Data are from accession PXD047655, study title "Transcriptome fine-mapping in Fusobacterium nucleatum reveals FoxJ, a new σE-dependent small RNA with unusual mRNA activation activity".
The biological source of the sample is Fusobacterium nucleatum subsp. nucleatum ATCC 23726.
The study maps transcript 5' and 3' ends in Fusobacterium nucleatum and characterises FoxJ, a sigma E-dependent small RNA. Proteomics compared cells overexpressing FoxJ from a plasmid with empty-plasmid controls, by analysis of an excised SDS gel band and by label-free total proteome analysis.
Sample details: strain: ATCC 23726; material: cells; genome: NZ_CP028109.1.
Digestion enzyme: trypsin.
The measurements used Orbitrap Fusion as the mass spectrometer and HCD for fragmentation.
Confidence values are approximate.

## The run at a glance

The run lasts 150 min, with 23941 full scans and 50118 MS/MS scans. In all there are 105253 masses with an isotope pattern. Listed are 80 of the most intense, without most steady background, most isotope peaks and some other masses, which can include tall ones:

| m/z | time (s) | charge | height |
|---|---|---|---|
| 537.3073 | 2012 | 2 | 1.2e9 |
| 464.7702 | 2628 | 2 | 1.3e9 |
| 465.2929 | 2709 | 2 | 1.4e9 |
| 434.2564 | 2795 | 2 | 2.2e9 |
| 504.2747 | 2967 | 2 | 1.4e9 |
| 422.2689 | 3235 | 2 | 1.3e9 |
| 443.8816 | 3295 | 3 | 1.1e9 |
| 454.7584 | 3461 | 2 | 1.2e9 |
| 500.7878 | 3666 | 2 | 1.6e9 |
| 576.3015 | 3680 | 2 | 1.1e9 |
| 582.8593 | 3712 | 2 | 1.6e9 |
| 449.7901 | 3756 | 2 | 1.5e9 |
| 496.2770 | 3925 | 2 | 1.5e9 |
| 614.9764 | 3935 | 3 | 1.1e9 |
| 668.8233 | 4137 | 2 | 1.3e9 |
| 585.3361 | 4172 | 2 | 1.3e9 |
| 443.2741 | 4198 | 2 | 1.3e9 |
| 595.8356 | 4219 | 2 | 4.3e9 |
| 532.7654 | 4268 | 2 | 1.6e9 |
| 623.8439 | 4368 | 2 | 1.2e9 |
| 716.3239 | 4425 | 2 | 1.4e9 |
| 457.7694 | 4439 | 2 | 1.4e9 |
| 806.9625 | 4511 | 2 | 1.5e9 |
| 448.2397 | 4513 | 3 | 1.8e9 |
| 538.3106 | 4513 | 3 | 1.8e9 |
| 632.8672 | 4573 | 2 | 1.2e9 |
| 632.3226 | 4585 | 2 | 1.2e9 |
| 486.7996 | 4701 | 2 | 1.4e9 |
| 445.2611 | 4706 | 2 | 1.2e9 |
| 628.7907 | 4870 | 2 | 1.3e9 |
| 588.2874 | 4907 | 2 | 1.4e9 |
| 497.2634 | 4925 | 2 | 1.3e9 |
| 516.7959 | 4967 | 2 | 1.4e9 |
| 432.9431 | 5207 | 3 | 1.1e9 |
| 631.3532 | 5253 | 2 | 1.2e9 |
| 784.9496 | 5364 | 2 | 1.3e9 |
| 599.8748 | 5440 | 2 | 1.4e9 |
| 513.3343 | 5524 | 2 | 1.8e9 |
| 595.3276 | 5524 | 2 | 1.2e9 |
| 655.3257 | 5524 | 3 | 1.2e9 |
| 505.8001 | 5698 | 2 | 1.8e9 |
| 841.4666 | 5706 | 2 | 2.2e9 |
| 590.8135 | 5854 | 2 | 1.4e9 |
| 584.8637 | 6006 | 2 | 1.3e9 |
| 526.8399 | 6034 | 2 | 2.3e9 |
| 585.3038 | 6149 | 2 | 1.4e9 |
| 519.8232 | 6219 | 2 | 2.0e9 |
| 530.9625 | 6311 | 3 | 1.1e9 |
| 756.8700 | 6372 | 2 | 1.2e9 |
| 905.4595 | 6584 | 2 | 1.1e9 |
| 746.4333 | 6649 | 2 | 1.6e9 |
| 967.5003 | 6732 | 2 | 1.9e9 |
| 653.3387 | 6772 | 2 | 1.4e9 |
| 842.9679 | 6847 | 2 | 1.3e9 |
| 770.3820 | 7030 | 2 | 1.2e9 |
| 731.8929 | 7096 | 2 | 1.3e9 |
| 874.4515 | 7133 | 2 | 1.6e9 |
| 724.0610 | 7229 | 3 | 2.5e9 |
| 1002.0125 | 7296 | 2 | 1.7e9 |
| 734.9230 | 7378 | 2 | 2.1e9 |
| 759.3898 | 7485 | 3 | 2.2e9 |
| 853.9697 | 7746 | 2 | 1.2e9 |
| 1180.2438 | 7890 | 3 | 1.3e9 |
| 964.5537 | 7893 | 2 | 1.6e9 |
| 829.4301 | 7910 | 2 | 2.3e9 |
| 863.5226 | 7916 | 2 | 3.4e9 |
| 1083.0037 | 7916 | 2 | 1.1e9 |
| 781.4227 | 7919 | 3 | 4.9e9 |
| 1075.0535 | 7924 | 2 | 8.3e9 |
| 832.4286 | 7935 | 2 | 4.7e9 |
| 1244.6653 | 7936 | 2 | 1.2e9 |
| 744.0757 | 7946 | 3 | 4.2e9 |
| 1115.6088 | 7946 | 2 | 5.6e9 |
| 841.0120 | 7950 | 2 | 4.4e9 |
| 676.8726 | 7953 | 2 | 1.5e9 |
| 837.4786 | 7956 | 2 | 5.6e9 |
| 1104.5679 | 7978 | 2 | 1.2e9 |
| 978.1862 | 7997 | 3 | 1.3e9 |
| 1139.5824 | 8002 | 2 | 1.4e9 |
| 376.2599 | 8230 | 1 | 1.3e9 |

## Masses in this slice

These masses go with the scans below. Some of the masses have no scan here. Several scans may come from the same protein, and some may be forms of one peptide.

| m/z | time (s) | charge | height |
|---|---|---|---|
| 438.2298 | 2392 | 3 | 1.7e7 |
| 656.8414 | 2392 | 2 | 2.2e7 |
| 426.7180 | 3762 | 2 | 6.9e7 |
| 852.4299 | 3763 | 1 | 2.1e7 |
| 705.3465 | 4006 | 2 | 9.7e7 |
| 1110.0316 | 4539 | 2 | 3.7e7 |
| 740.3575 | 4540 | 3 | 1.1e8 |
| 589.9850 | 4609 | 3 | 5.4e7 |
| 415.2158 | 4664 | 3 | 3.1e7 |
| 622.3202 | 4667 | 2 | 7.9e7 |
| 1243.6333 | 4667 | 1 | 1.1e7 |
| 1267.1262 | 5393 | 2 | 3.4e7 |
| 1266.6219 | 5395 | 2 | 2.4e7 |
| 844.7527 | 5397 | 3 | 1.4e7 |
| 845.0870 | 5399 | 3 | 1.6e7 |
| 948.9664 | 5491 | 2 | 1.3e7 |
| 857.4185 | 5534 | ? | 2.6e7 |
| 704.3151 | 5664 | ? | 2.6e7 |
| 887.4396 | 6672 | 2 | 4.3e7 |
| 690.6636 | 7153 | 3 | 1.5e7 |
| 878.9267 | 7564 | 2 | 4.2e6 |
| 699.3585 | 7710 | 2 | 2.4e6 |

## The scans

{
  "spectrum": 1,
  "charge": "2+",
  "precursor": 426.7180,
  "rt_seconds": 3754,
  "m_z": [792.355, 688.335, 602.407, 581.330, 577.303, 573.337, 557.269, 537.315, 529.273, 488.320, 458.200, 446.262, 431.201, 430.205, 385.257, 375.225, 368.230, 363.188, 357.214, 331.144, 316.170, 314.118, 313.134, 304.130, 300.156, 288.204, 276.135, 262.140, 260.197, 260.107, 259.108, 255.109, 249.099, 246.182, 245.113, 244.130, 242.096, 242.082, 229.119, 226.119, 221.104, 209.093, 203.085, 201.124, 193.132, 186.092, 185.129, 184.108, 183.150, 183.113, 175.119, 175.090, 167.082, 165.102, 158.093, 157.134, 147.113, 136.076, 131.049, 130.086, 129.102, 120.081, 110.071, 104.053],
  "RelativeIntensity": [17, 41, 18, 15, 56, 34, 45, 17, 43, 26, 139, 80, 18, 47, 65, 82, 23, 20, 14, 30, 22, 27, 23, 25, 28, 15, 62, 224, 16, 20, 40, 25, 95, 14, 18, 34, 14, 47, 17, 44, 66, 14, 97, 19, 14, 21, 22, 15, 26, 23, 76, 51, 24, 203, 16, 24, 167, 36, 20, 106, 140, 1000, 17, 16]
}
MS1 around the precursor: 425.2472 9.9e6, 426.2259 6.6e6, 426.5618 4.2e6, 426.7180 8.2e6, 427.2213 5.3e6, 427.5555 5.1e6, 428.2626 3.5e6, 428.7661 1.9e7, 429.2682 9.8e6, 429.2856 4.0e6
Rank 1: FQMALDK
Reliability: confident
Source protein: SH3b domain-containing protein (HMPREF0397_0745, D5RC10)
Assignments:
147.113 → y1
262.140 → y2
375.225 → y3
446.262 → y4
577.303 → y5
276.135 → b2
129.102 → y1-H2O
130.086 → y1-NH3
244.130 → y2-H2O
245.113 → y2-NH3
357.214 → y3-H2O
688.335 → y6-NH3
259.108 → b2-NH3
157.134 → internal AL-CO
175.090 → internal MA-CO
185.129 → internal AL
201.124 → internal LD-CO
203.085 → internal MA
229.119 → internal LD
260.107 → internal QM
300.156 → internal ALD
316.170 → internal MAL
331.144 → internal QMA
104.053 → immonium M
120.081 → immonium F

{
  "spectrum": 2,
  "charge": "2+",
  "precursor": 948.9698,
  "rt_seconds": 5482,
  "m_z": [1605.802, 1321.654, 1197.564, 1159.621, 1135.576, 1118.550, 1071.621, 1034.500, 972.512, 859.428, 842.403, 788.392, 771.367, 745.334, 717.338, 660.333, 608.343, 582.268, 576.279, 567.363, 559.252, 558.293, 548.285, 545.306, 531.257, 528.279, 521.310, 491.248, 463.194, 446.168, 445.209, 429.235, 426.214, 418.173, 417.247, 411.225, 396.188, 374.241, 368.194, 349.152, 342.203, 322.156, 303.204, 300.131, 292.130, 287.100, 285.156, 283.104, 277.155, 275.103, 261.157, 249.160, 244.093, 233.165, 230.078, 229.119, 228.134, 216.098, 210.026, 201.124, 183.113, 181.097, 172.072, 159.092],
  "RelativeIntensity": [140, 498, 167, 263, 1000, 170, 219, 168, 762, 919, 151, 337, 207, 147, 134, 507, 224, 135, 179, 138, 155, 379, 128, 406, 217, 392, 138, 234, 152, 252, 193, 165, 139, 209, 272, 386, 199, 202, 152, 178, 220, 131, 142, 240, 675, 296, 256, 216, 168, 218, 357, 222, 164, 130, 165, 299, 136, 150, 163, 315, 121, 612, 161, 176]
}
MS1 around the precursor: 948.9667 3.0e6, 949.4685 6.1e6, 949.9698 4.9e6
Rank 1: YQGNLWYLAQDQNGVK
Reliability: confident
Source protein: SH3b domain-containing protein (HMPREF0397_0745, D5RC10)
Assignments:
303.204 → y3
417.247 → y4
545.306 → y5
660.333 → y6
788.392 → y7
859.428 → y8
972.512 → y9
1135.576 → y10
1321.654 → y11
1605.802 → y14
292.130 → b2
349.152 → b3
463.194 → b4
576.279 → b5
528.279 → y5-NH3
771.367 → y7-NH3
842.403 → y8-NH3
1118.550 → y10-NH3
275.103 → b2-NH3
446.168 → b4-NH3
559.252 → b5-NH3
745.334 → b6-NH3
548.285 → a5
172.072 → internal GN
216.098 → internal QD-CO
228.134 → internal NL
244.093 → internal QD
249.160 → internal YL-CO
277.155 → internal YL
285.156 → internal GNL
300.131 → internal QGN
159.092 → immonium W

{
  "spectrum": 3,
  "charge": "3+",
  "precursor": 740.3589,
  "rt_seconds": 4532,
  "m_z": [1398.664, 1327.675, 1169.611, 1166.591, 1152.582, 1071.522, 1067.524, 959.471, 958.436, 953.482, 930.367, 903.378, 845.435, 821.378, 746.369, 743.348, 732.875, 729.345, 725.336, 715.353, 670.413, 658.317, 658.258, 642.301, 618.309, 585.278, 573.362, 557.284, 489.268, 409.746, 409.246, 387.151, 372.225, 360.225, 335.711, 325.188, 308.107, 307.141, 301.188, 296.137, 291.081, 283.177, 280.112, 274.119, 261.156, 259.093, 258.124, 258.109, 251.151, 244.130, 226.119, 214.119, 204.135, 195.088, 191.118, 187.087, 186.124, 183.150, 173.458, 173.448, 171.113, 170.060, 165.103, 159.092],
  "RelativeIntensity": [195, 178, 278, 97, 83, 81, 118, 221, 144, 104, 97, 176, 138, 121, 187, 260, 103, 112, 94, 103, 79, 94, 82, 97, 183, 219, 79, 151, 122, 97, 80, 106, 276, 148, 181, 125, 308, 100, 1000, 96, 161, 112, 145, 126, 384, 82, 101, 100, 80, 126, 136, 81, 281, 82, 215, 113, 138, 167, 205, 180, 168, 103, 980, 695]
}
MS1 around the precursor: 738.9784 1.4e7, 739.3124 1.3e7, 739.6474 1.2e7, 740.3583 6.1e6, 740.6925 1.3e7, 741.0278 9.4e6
Rank 1: FC[Carbamidomethyl]GGGYLHGTPINVQEEVNK
Reliability: confident
Source protein: SH3b domain-containing protein (HMPREF0397_0745, D5RC10)
Assignments:
261.156 → y2
360.225 → y3
489.268 → y4
618.309 → y5
746.369 → y6
845.435 → y7
959.471 → y8
1169.611 → y10
1327.675 → y12
732.875 → y13²⁺
308.107 → b2
244.130 → y2-NH3
729.345 → y6-NH3
1152.582 → y10-NH3
280.112 → a2
296.137 → internal HGT
325.188 → internal PIN
387.151 → internal QEE

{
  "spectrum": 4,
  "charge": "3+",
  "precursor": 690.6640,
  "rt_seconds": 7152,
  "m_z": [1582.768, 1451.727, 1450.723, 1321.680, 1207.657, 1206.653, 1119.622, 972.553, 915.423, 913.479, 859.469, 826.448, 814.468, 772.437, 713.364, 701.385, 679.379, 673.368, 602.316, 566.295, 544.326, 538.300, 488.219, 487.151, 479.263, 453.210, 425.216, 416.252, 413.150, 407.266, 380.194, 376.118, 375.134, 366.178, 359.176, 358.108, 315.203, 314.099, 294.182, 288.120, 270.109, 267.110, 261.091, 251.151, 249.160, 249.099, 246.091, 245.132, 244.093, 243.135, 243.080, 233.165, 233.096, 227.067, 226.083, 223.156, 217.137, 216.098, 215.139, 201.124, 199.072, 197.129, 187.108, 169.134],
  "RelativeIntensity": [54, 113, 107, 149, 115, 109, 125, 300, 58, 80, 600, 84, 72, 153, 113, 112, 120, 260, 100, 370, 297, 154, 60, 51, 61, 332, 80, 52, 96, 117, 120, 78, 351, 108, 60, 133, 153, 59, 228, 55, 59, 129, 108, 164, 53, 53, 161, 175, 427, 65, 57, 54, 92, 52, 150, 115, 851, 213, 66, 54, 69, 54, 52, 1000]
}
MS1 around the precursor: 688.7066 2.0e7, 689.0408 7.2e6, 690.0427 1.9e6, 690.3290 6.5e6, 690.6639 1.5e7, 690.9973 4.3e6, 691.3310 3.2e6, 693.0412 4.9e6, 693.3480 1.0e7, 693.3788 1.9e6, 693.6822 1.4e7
Rank 1: no reliable match
Seems to contain ions of: IMNEMEDSFLSVEHIFK (3+), giving b2 245.132, y2 294.182, b3 359.176, y3 407.266, b4 488.219, y4 544.326, y5 673.368, y6 772.437, y7 859.469, y8 972.553, y9 1119.622, y10 1206.653, y11 1321.680, y12 1450.723

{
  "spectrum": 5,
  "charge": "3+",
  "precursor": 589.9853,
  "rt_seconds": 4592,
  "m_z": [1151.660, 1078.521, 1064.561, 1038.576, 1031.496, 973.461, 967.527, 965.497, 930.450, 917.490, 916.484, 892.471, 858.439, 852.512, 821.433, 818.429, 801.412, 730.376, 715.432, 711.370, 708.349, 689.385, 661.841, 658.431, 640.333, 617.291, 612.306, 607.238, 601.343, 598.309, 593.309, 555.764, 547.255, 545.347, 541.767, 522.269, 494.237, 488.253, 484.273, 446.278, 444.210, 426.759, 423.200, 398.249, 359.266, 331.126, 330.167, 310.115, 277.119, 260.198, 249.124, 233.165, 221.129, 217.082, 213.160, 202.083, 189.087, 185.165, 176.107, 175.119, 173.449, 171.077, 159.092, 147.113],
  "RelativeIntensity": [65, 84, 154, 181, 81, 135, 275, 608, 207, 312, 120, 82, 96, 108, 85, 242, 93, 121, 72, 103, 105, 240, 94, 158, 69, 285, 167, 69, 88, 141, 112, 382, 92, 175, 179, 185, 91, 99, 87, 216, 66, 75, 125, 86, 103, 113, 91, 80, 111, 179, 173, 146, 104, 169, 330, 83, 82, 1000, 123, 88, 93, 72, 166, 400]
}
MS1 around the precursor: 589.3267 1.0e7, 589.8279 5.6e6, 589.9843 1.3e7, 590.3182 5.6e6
Rank 1: none found
Seems to contain ions of: LVFENSELVK (2+), giving y1 147.113, b2 213.160, y3 359.266, y6 689.385, y7 818.429, y8 965.497, y9 1064.561

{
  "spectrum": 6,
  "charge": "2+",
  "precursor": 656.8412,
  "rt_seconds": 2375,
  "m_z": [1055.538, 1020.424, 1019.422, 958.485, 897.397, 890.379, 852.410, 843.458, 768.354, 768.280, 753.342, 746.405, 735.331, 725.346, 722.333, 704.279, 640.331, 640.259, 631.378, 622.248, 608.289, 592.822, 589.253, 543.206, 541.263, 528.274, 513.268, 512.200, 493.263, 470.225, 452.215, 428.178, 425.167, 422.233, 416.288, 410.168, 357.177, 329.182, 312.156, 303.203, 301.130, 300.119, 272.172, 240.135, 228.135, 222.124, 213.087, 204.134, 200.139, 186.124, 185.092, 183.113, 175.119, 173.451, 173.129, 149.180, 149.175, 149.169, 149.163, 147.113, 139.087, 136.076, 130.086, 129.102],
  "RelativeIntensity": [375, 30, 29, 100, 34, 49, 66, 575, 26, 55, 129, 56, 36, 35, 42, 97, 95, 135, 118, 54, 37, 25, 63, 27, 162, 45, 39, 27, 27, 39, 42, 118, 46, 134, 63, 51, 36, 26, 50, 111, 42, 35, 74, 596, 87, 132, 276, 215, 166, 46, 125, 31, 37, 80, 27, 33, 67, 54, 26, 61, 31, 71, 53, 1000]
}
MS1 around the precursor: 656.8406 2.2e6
Rank 1: EKPDPDSQIVGK
Reliability: confident
Source protein: SH3b domain-containing protein (HMPREF0397_0745, D5RC10)
Assignments:
147.113 → y1
204.134 → y2
303.203 → y3
416.288 → y4
631.378 → y6
746.405 → y7
843.458 → y8
422.233 → y8²⁺
958.485 → y9
1055.538 → y10
528.274 → y10²⁺
470.225 → b4
897.397 → b8
129.102 → y1-H2O
130.086 → y1-NH3
186.124 → y2-H2O
240.135 → b2-H2O
452.215 → b4-H2O
300.119 → internal PDS
329.182 → internal SQI
425.167 → internal PDPD
428.178 → internal PDSQ
512.200 → internal PDPDS
541.263 → internal PDSQI
640.259 → internal PDPDSQ
640.331 → internal PDSQIV

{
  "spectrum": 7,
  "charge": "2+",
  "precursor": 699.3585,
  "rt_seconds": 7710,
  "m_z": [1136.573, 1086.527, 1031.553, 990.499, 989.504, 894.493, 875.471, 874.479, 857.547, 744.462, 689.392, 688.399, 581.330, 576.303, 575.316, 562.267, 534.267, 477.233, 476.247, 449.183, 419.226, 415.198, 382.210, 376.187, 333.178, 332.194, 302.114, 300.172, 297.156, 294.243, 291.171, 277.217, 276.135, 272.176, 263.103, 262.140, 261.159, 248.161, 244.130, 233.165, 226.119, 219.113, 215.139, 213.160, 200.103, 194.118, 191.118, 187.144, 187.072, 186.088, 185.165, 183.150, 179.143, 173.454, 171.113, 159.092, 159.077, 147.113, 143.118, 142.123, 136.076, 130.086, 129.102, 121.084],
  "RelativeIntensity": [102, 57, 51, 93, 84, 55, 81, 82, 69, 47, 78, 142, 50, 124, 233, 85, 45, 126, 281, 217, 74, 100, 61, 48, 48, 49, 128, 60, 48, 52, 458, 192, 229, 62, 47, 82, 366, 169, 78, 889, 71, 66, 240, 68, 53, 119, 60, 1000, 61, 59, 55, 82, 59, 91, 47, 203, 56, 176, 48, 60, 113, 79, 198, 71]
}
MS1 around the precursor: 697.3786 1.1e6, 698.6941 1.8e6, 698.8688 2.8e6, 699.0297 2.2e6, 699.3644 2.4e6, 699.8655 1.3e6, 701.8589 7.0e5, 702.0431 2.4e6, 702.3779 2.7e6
Rank 1: FLFDWLVGSAN[Deamidated]K
Reliability: probable
Source protein: SH3b domain-containing protein (HMPREF0397_0745, D5RC10)
Assignments:
147.113 → y1
262.140 → y2
333.178 → y3
477.233 → y5
576.303 → y6
689.392 → y7
875.471 → y8
990.499 → y9
261.159 → b2
1136.573 → b10
129.102 → y1-H2O
130.086 → y1-NH3
244.130 → y2-H2O
233.165 → a2
376.187 → internal LFD
415.198 → internal DWL
449.183 → internal FDW
562.267 → internal LFDW
159.092 → immonium W

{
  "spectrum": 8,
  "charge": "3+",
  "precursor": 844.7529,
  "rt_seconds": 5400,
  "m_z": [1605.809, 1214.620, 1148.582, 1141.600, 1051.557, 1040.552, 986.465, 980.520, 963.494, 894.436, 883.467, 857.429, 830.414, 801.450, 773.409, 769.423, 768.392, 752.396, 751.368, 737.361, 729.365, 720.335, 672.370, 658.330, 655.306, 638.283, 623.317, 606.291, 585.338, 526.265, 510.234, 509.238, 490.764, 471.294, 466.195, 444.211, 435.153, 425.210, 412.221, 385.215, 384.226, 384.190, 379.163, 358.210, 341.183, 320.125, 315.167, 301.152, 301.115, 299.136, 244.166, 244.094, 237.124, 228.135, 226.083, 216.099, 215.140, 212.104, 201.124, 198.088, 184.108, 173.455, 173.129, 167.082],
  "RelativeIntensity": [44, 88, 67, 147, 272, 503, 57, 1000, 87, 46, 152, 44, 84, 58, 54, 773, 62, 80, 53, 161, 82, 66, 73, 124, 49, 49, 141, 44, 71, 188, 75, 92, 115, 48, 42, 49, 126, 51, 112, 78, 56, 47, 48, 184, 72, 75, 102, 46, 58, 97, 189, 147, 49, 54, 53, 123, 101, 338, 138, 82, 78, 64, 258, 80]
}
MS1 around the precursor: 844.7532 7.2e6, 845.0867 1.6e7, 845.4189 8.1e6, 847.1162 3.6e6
Rank 1: SLNEGATLMSVNTYAPNPSNINPK
Reliability: confident
Source protein: SH3b domain-containing protein (HMPREF0397_0745, D5RC10)
Assignments:
244.166 → y2
358.210 → y3
471.294 → y4
585.338 → y5
672.370 → y6
769.423 → y7
385.215 → y7²⁺
883.467 → y8
980.520 → y9
490.764 → y9²⁺
1051.557 → y10
1214.620 → y11
201.124 → b2
315.167 → b3
444.211 → b4
341.183 → y3-NH3
752.396 → y7-NH3
963.494 → y9-NH3
655.306 → b7-H2O
768.392 → b8-H2O
986.465 → b10-H2O
173.129 → a2
184.108 → internal PN-CO
198.088 → internal NT-H2O
212.104 → internal PN
215.140 → internal TL
216.099 → internal NT
226.083 → internal NE-H2O
228.135 → internal LN
244.094 → internal NE
299.136 → internal NPS
301.115 → internal NEG
301.152 → internal SVN
379.163 → internal NTY
412.221 → internal PSNI
510.234 → internal PNPSN
526.265 → internal PSNIN
623.317 → internal PNPSNI

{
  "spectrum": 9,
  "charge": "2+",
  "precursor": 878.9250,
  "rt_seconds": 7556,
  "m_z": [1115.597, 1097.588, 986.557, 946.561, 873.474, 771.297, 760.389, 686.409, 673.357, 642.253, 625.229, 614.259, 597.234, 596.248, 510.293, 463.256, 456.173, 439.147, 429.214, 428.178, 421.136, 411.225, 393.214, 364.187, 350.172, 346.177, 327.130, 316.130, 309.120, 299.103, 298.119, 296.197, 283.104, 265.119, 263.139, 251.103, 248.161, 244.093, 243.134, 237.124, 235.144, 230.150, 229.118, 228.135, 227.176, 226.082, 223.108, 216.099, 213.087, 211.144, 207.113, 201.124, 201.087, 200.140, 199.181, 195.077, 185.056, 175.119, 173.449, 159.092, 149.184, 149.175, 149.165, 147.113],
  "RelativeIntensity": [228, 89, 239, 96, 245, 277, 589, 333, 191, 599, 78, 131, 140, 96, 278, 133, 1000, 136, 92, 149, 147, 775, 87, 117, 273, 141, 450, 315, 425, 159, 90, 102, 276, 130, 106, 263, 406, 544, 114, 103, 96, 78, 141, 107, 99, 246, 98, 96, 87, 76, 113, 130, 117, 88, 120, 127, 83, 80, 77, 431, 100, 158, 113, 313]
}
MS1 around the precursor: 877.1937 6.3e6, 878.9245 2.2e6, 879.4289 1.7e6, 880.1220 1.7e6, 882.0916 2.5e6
Rank 1: [Gln->pyro-Glu]-QTNEWELISYVYTK
Reliability: confident
Source protein: SH3b domain-containing protein (HMPREF0397_0745, D5RC10)
Assignments:
147.113 → y1
248.161 → y2
411.225 → y3
510.293 → y4
673.357 → y5
760.389 → y6
873.474 → y7
986.557 → y8
1115.597 → y9
213.087 → b2
327.130 → b3
456.173 → b4
642.253 → b5
771.297 → b6
230.150 → y2-H2O
393.214 → y3-H2O
1097.588 → y9-H2O
195.077 → b2-H2O
309.120 → b3-H2O
439.147 → b4-NH3
625.229 → b5-NH3
428.178 → a4
614.259 → a5
199.181 → internal LI-CO
201.124 → internal IS
216.099 → internal TN
223.108 → internal SY-CO
226.082 → internal NE-H2O
227.176 → internal LI
235.144 → internal YV-CO
237.124 → internal YT-CO
243.134 → internal EL
244.093 → internal NE
251.103 → internal SY
263.139 → internal YV
265.119 → internal YT
298.119 → internal EW-H2O
316.130 → internal EW
346.177 → internal ISY-H2O
350.172 → internal SYV
364.187 → internal ISY
429.214 → internal WEL
463.256 → internal ISYV
159.092 → immonium W

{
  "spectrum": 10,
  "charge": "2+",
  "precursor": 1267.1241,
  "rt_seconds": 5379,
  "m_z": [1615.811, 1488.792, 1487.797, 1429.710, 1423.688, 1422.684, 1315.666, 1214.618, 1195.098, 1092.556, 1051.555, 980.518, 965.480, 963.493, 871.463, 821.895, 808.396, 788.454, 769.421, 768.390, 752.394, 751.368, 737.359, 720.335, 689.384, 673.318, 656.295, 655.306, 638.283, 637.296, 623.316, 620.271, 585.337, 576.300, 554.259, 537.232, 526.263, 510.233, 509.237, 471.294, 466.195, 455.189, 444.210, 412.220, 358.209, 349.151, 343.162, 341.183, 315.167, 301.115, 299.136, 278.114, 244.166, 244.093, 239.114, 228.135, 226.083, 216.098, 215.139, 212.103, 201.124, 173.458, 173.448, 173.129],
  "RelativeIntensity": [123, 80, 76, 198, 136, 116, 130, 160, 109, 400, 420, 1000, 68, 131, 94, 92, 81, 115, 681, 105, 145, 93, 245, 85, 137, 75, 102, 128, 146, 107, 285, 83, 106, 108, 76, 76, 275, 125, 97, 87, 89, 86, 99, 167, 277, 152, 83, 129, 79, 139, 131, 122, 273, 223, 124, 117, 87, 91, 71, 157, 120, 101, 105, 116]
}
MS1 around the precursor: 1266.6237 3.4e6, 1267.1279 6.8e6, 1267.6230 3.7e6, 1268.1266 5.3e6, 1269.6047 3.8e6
Rank 1: SLNEGATLMSVNTYAPNPSNINPK at M+1
Reliability: probable
Source protein: SH3b domain-containing protein (HMPREF0397_0745, D5RC10)
Assignments:
244.166 → y2
358.209 → y3
471.294 → y4
585.337 → y5
769.421 → y7
980.518 → y9
1051.555 → y10
1214.618 → y11
1315.666 → y12
1429.710 → y13
1615.811 → y15
201.124 → b2
315.167 → b3
444.210 → b4
673.318 → b7
341.183 → y3-NH3
752.394 → y7-NH3
963.493 → y9-NH3
554.259 → b6-H2O
655.306 → b7-H2O
656.295 → b7-NH3
768.390 → b8-H2O
173.129 → a2
212.103 → internal PN
215.139 → internal TL
216.098 → internal NT
226.083 → internal NE-H2O
228.135 → internal LN
244.093 → internal NE
299.136 → internal NPS
301.115 → internal NEG
412.220 → internal PSNI
510.233 → internal PNPSN
526.263 → internal PSNIN
623.316 → internal PNPSNI

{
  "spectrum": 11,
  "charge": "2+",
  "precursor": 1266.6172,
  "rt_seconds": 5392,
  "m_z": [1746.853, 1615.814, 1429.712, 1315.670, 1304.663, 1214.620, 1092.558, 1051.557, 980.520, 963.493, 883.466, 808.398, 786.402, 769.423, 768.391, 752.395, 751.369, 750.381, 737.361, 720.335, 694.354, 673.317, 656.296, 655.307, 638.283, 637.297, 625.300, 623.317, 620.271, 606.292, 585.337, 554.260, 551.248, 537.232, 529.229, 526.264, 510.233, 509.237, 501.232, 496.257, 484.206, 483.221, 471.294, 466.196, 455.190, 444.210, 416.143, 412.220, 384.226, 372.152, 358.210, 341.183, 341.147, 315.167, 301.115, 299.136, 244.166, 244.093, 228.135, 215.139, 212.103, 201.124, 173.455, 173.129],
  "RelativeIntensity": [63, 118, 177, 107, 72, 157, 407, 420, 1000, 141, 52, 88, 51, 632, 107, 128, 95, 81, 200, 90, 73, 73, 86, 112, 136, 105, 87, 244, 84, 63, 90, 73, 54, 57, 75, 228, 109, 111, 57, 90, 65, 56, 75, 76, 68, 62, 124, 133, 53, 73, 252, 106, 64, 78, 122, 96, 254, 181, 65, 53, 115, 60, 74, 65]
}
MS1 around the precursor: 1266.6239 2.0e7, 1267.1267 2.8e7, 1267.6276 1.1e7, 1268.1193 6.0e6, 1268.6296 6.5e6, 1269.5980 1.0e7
Same neutral mass as scan 8, at another charge and at about the same time. The peaks in common include scan 8's y3, y4, y5, y7, y8, y9, y10 and y11.
Rank 1: SLNEGATLMSVNTYAPNPSNINPK
Reliability: probable
Source protein: SH3b domain-containing protein (HMPREF0397_0745, D5RC10)
Assignments:
244.166 → y2
358.210 → y3
471.294 → y4
585.337 → y5
769.423 → y7
883.466 → y8
980.520 → y9
1051.557 → y10
1214.620 → y11
1315.670 → y12
1429.712 → y13
1615.814 → y15
1746.853 → y16
201.124 → b2
315.167 → b3
444.210 → b4
501.232 → b5
673.317 → b7
786.402 → b8
341.183 → y3-NH3
752.395 → y7-NH3
963.493 → y9-NH3
483.221 → b5-H2O
484.206 → b5-NH3
554.260 → b6-H2O
655.307 → b7-H2O
656.296 → b7-NH3
768.391 → b8-H2O
173.129 → a2
212.103 → internal PN
215.139 → internal TL
228.135 → internal LN
244.093 → internal NE
299.136 → internal NPS
301.115 → internal NEG
372.152 → internal NEGA
412.220 → internal PSNI
510.233 → internal PNPSN
526.264 → internal PSNIN
623.317 → internal PNPSNI

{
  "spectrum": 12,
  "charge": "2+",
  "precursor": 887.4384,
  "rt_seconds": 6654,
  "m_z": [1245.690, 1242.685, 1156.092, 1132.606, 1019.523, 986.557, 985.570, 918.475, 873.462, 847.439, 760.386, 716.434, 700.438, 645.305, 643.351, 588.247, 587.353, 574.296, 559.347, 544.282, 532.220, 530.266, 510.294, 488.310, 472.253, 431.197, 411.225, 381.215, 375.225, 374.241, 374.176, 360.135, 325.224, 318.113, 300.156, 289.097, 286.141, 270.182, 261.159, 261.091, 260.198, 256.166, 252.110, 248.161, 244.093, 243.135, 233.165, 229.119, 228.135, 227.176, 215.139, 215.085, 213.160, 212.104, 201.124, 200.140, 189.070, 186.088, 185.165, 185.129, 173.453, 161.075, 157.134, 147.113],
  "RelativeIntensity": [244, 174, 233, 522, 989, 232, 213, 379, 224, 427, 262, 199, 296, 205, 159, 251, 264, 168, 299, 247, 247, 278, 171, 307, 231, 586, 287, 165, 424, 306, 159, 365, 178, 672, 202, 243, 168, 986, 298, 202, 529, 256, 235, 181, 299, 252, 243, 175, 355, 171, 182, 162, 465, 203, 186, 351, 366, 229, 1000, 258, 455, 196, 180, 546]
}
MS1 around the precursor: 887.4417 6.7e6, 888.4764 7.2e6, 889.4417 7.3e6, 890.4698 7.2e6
Against scan 9, the neutral mass is about 17.03 Da heavier. Recurring here: that scan's y1, y2, y3, y4, y6 and y8.
Rank 1: QTNEWELISYVYTK
Reliability: probable
Source protein: SH3b domain-containing protein (HMPREF0397_0745, D5RC10)
Assignments:
147.113 → y1
248.161 → y2
411.225 → y3
510.294 → y4
760.386 → y6
986.557 → y8
212.104 → b2-H2O
Looks chimeric with: VIGMELITAC[Carbamidomethyl]QAIDLK (2+), giving b2 213.160, y2 260.198, b3 270.182, y3 375.225, y4 488.310, b5 530.266, y5 559.347, b6 643.351, y7 847.439, y8 918.475, y9 1019.523, y10 1132.606, y11 1245.690

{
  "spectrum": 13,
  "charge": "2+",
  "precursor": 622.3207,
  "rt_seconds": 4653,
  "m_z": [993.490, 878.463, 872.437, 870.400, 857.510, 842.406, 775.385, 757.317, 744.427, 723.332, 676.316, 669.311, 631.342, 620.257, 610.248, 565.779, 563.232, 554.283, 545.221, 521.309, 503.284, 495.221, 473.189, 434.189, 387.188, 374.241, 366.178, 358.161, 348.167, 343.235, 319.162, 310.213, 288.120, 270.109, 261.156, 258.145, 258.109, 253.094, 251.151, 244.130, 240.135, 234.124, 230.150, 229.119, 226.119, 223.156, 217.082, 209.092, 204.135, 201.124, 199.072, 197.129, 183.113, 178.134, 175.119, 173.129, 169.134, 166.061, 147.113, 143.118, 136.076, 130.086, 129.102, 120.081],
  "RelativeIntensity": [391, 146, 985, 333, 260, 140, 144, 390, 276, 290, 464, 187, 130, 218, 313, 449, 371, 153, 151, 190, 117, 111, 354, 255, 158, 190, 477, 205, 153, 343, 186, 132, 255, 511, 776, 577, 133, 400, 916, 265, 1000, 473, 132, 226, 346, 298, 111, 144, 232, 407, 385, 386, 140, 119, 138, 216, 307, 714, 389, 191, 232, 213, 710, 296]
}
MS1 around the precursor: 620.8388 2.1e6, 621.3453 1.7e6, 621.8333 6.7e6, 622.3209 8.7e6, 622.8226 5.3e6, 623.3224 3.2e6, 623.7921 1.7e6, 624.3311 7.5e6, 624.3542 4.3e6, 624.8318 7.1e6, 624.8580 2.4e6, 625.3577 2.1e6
Rank 1: IHDLEDFINK
Reliability: confident
Source protein: SH3b domain-containing protein (HMPREF0397_0745, D5RC10)
Assignments:
147.113 → y1
261.156 → y2
374.241 → y3
521.309 → y4
878.463 → y7
993.490 → y8
565.779 → y9²⁺
251.151 → b2
366.178 → b3
723.332 → b6
870.400 → b7
129.102 → y1-H2O
130.086 → y1-NH3
244.130 → y2-NH3
348.167 → b3-H2O
223.156 → a2
842.406 → a7
358.161 → internal DLE
473.189 → internal DLED
495.221 → internal HDLE
120.081 → immonium F

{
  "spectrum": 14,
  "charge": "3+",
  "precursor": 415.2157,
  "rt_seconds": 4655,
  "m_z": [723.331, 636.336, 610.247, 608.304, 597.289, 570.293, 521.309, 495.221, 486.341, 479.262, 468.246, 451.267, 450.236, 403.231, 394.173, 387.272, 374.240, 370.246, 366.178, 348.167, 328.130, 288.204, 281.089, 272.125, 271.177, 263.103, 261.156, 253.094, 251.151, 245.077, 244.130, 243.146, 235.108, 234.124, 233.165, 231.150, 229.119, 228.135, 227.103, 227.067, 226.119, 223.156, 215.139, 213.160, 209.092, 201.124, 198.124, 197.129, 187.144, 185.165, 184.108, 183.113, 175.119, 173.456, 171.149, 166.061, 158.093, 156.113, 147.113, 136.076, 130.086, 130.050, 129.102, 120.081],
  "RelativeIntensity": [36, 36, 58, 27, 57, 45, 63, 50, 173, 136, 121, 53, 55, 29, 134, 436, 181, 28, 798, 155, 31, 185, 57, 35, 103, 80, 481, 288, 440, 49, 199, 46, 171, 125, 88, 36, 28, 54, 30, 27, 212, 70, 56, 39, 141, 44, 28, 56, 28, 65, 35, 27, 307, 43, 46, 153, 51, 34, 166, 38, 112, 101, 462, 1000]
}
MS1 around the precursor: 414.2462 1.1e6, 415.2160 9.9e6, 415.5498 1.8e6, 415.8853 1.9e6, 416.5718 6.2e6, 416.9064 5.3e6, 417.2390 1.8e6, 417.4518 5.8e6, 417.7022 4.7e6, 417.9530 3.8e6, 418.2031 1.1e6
Same neutral mass as scan 13, at another charge and at about the same time. Recurring here: scan 13's b2, b3, b6, y1, y2, y3 and y4.
Rank 1: IHDLEDFINK
Reliability: confident
Source protein: SH3b domain-containing protein (HMPREF0397_0745, D5RC10)
Assignments:
147.113 → y1
261.156 → y2
374.240 → y3
521.309 → y4
636.336 → y5
251.151 → b2
366.178 → b3
479.262 → b4
608.304 → b5
723.331 → b6
129.102 → y1-H2O
130.086 → y1-NH3
243.146 → y2-H2O
244.130 → y2-NH3
348.167 → b3-H2O
223.156 → a2
451.267 → a4
201.124 → internal DL-CO
227.067 → internal ED-H2O
228.135 → internal IN
229.119 → internal DL
235.108 → internal DF-CO
245.077 → internal ED
253.094 → internal HD
263.103 → internal DF
495.221 → internal HDLE
120.081 → immonium F

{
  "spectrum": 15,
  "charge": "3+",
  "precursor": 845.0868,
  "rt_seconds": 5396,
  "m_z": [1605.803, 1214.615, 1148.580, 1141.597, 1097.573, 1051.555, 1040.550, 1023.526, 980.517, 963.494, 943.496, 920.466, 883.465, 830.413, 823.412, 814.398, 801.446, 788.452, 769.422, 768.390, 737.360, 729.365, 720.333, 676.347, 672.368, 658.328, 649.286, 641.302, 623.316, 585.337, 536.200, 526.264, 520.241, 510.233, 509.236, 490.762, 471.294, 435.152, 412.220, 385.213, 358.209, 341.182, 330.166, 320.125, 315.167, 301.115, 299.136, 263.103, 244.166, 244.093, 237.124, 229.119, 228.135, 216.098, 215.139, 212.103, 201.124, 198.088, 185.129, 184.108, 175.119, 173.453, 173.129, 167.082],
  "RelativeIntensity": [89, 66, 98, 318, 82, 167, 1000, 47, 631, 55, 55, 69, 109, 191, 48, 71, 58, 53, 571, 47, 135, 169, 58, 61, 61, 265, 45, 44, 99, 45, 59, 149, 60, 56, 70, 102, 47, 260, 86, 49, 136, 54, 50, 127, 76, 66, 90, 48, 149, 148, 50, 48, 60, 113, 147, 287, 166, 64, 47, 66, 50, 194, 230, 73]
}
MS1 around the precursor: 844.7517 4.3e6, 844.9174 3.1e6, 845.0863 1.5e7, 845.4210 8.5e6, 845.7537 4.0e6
Rank 1: SLNEGATLMSVNTYAPNPSNINPK at M+1
Reliability: probable
Source protein: SH3b domain-containing protein (HMPREF0397_0745, D5RC10)
Assignments:
244.166 → y2
358.209 → y3
471.294 → y4
585.337 → y5
672.368 → y6
769.422 → y7
385.213 → y7²⁺
883.465 → y8
980.517 → y9
490.762 → y9²⁺
1051.555 → y10
1214.615 → y11
201.124 → b2
315.167 → b3
341.182 → y3-NH3
963.494 → y9-NH3
768.390 → b8-H2O
173.129 → a2
299.136 → internal NPS
301.115 → internal NEG
412.220 → internal PSNI
510.233 → internal PNPSN
526.264 → internal PSNIN
623.316 → internal PNPSNI

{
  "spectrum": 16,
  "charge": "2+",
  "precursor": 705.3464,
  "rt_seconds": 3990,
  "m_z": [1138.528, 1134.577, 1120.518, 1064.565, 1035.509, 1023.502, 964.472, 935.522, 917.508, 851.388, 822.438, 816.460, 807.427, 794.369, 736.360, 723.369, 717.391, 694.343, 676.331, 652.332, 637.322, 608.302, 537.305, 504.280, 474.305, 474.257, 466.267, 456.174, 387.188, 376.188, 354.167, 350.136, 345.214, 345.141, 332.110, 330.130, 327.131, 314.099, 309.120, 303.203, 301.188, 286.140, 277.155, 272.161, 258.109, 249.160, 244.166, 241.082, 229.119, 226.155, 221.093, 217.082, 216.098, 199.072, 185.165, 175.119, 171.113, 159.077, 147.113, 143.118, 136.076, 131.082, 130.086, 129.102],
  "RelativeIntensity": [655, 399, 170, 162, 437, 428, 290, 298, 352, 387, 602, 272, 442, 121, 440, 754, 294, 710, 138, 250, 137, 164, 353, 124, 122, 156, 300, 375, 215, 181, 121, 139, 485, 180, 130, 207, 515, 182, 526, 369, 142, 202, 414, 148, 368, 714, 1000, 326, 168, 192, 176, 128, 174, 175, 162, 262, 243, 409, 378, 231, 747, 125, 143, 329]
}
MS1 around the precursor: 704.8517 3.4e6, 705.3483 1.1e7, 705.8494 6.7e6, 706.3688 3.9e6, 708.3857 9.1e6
Rank 1: TGIDSELGYETPK
Reliability: confident
Source protein: SH3b domain-containing protein (HMPREF0397_0745, D5RC10)
Assignments:
147.113 → y1
244.166 → y2
345.214 → y3
474.257 → y4
637.322 → y5
694.343 → y6
807.427 → y7
1023.502 → y9
1138.528 → y10
159.077 → b2
272.161 → b3
387.188 → b4
129.102 → y1-H2O
130.086 → y1-NH3
226.155 → y2-H2O
676.331 → y6-H2O
1120.518 → y10-H2O
131.082 → a2
286.140 → internal GID
314.099 → internal DSE-H2O
332.110 → internal DSE
350.136 → internal GYE
136.076 → immonium Y
Looks chimeric with: ESQELVADAYGVK (2+), giving b2 217.082, y3 303.203, b3 345.141, y4 466.267, y5 537.305, y6 652.332, y7 723.369, y8 822.438, y9 935.522, y10 1064.565

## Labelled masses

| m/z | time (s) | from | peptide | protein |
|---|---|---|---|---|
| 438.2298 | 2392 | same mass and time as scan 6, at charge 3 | EKPDPDSQIVGK | SH3b domain-containing protein (D5RC10) |
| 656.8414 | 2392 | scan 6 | EKPDPDSQIVGK | SH3b domain-containing protein (D5RC10) |
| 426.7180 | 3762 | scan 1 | FQMALDK | SH3b domain-containing protein (D5RC10) |
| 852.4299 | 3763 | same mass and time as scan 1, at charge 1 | FQMALDK | SH3b domain-containing protein (D5RC10) |
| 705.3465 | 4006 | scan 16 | TGIDSELGYETPK | SH3b domain-containing protein (D5RC10) |
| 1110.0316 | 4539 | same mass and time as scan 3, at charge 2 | FC[Carbamidomethyl]GGGYLHGTPINVQEEVNK | SH3b domain-containing protein (D5RC10) |
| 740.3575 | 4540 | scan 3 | FC[Carbamidomethyl]GGGYLHGTPINVQEEVNK | SH3b domain-containing protein (D5RC10) |
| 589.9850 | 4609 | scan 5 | unknown | - |
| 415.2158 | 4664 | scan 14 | IHDLEDFINK | SH3b domain-containing protein (D5RC10) |
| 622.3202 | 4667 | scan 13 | IHDLEDFINK | SH3b domain-containing protein (D5RC10) |
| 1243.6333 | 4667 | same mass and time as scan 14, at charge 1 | IHDLEDFINK | SH3b domain-containing protein (D5RC10) |
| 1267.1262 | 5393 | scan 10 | SLNEGATLMSVNTYAPNPSNINPK at M+1 | SH3b domain-containing protein (D5RC10) |
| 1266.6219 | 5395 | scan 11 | SLNEGATLMSVNTYAPNPSNINPK | SH3b domain-containing protein (D5RC10) |
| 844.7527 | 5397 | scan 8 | SLNEGATLMSVNTYAPNPSNINPK | SH3b domain-containing protein (D5RC10) |
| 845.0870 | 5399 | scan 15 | SLNEGATLMSVNTYAPNPSNINPK at M+1 | SH3b domain-containing protein (D5RC10) |
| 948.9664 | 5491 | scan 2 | YQGNLWYLAQDQNGVK | SH3b domain-containing protein (D5RC10) |
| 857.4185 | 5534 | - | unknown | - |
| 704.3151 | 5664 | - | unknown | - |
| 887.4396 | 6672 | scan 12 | QTNEWELISYVYTK | SH3b domain-containing protein (D5RC10) |
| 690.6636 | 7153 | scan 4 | unknown | - |
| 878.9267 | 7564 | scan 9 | [Gln->pyro-Glu]-QTNEWELISYVYTK | SH3b domain-containing protein (D5RC10) |
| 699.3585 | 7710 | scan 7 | FLFDWLVGSAN[Deamidated]K | SH3b domain-containing protein (D5RC10) |

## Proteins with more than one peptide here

- Scans 1, 2, 3, 6, 7, 8, 9, 10, 11, 12, 13, 14, 15 and 16: 9 peptides of SH3b domain-containing protein (HMPREF0397_0745, D5RC10). These scans cover residues 80-91, 106-121, 136-176, 267-293, 324-343 and 373-384 of its 400 residues.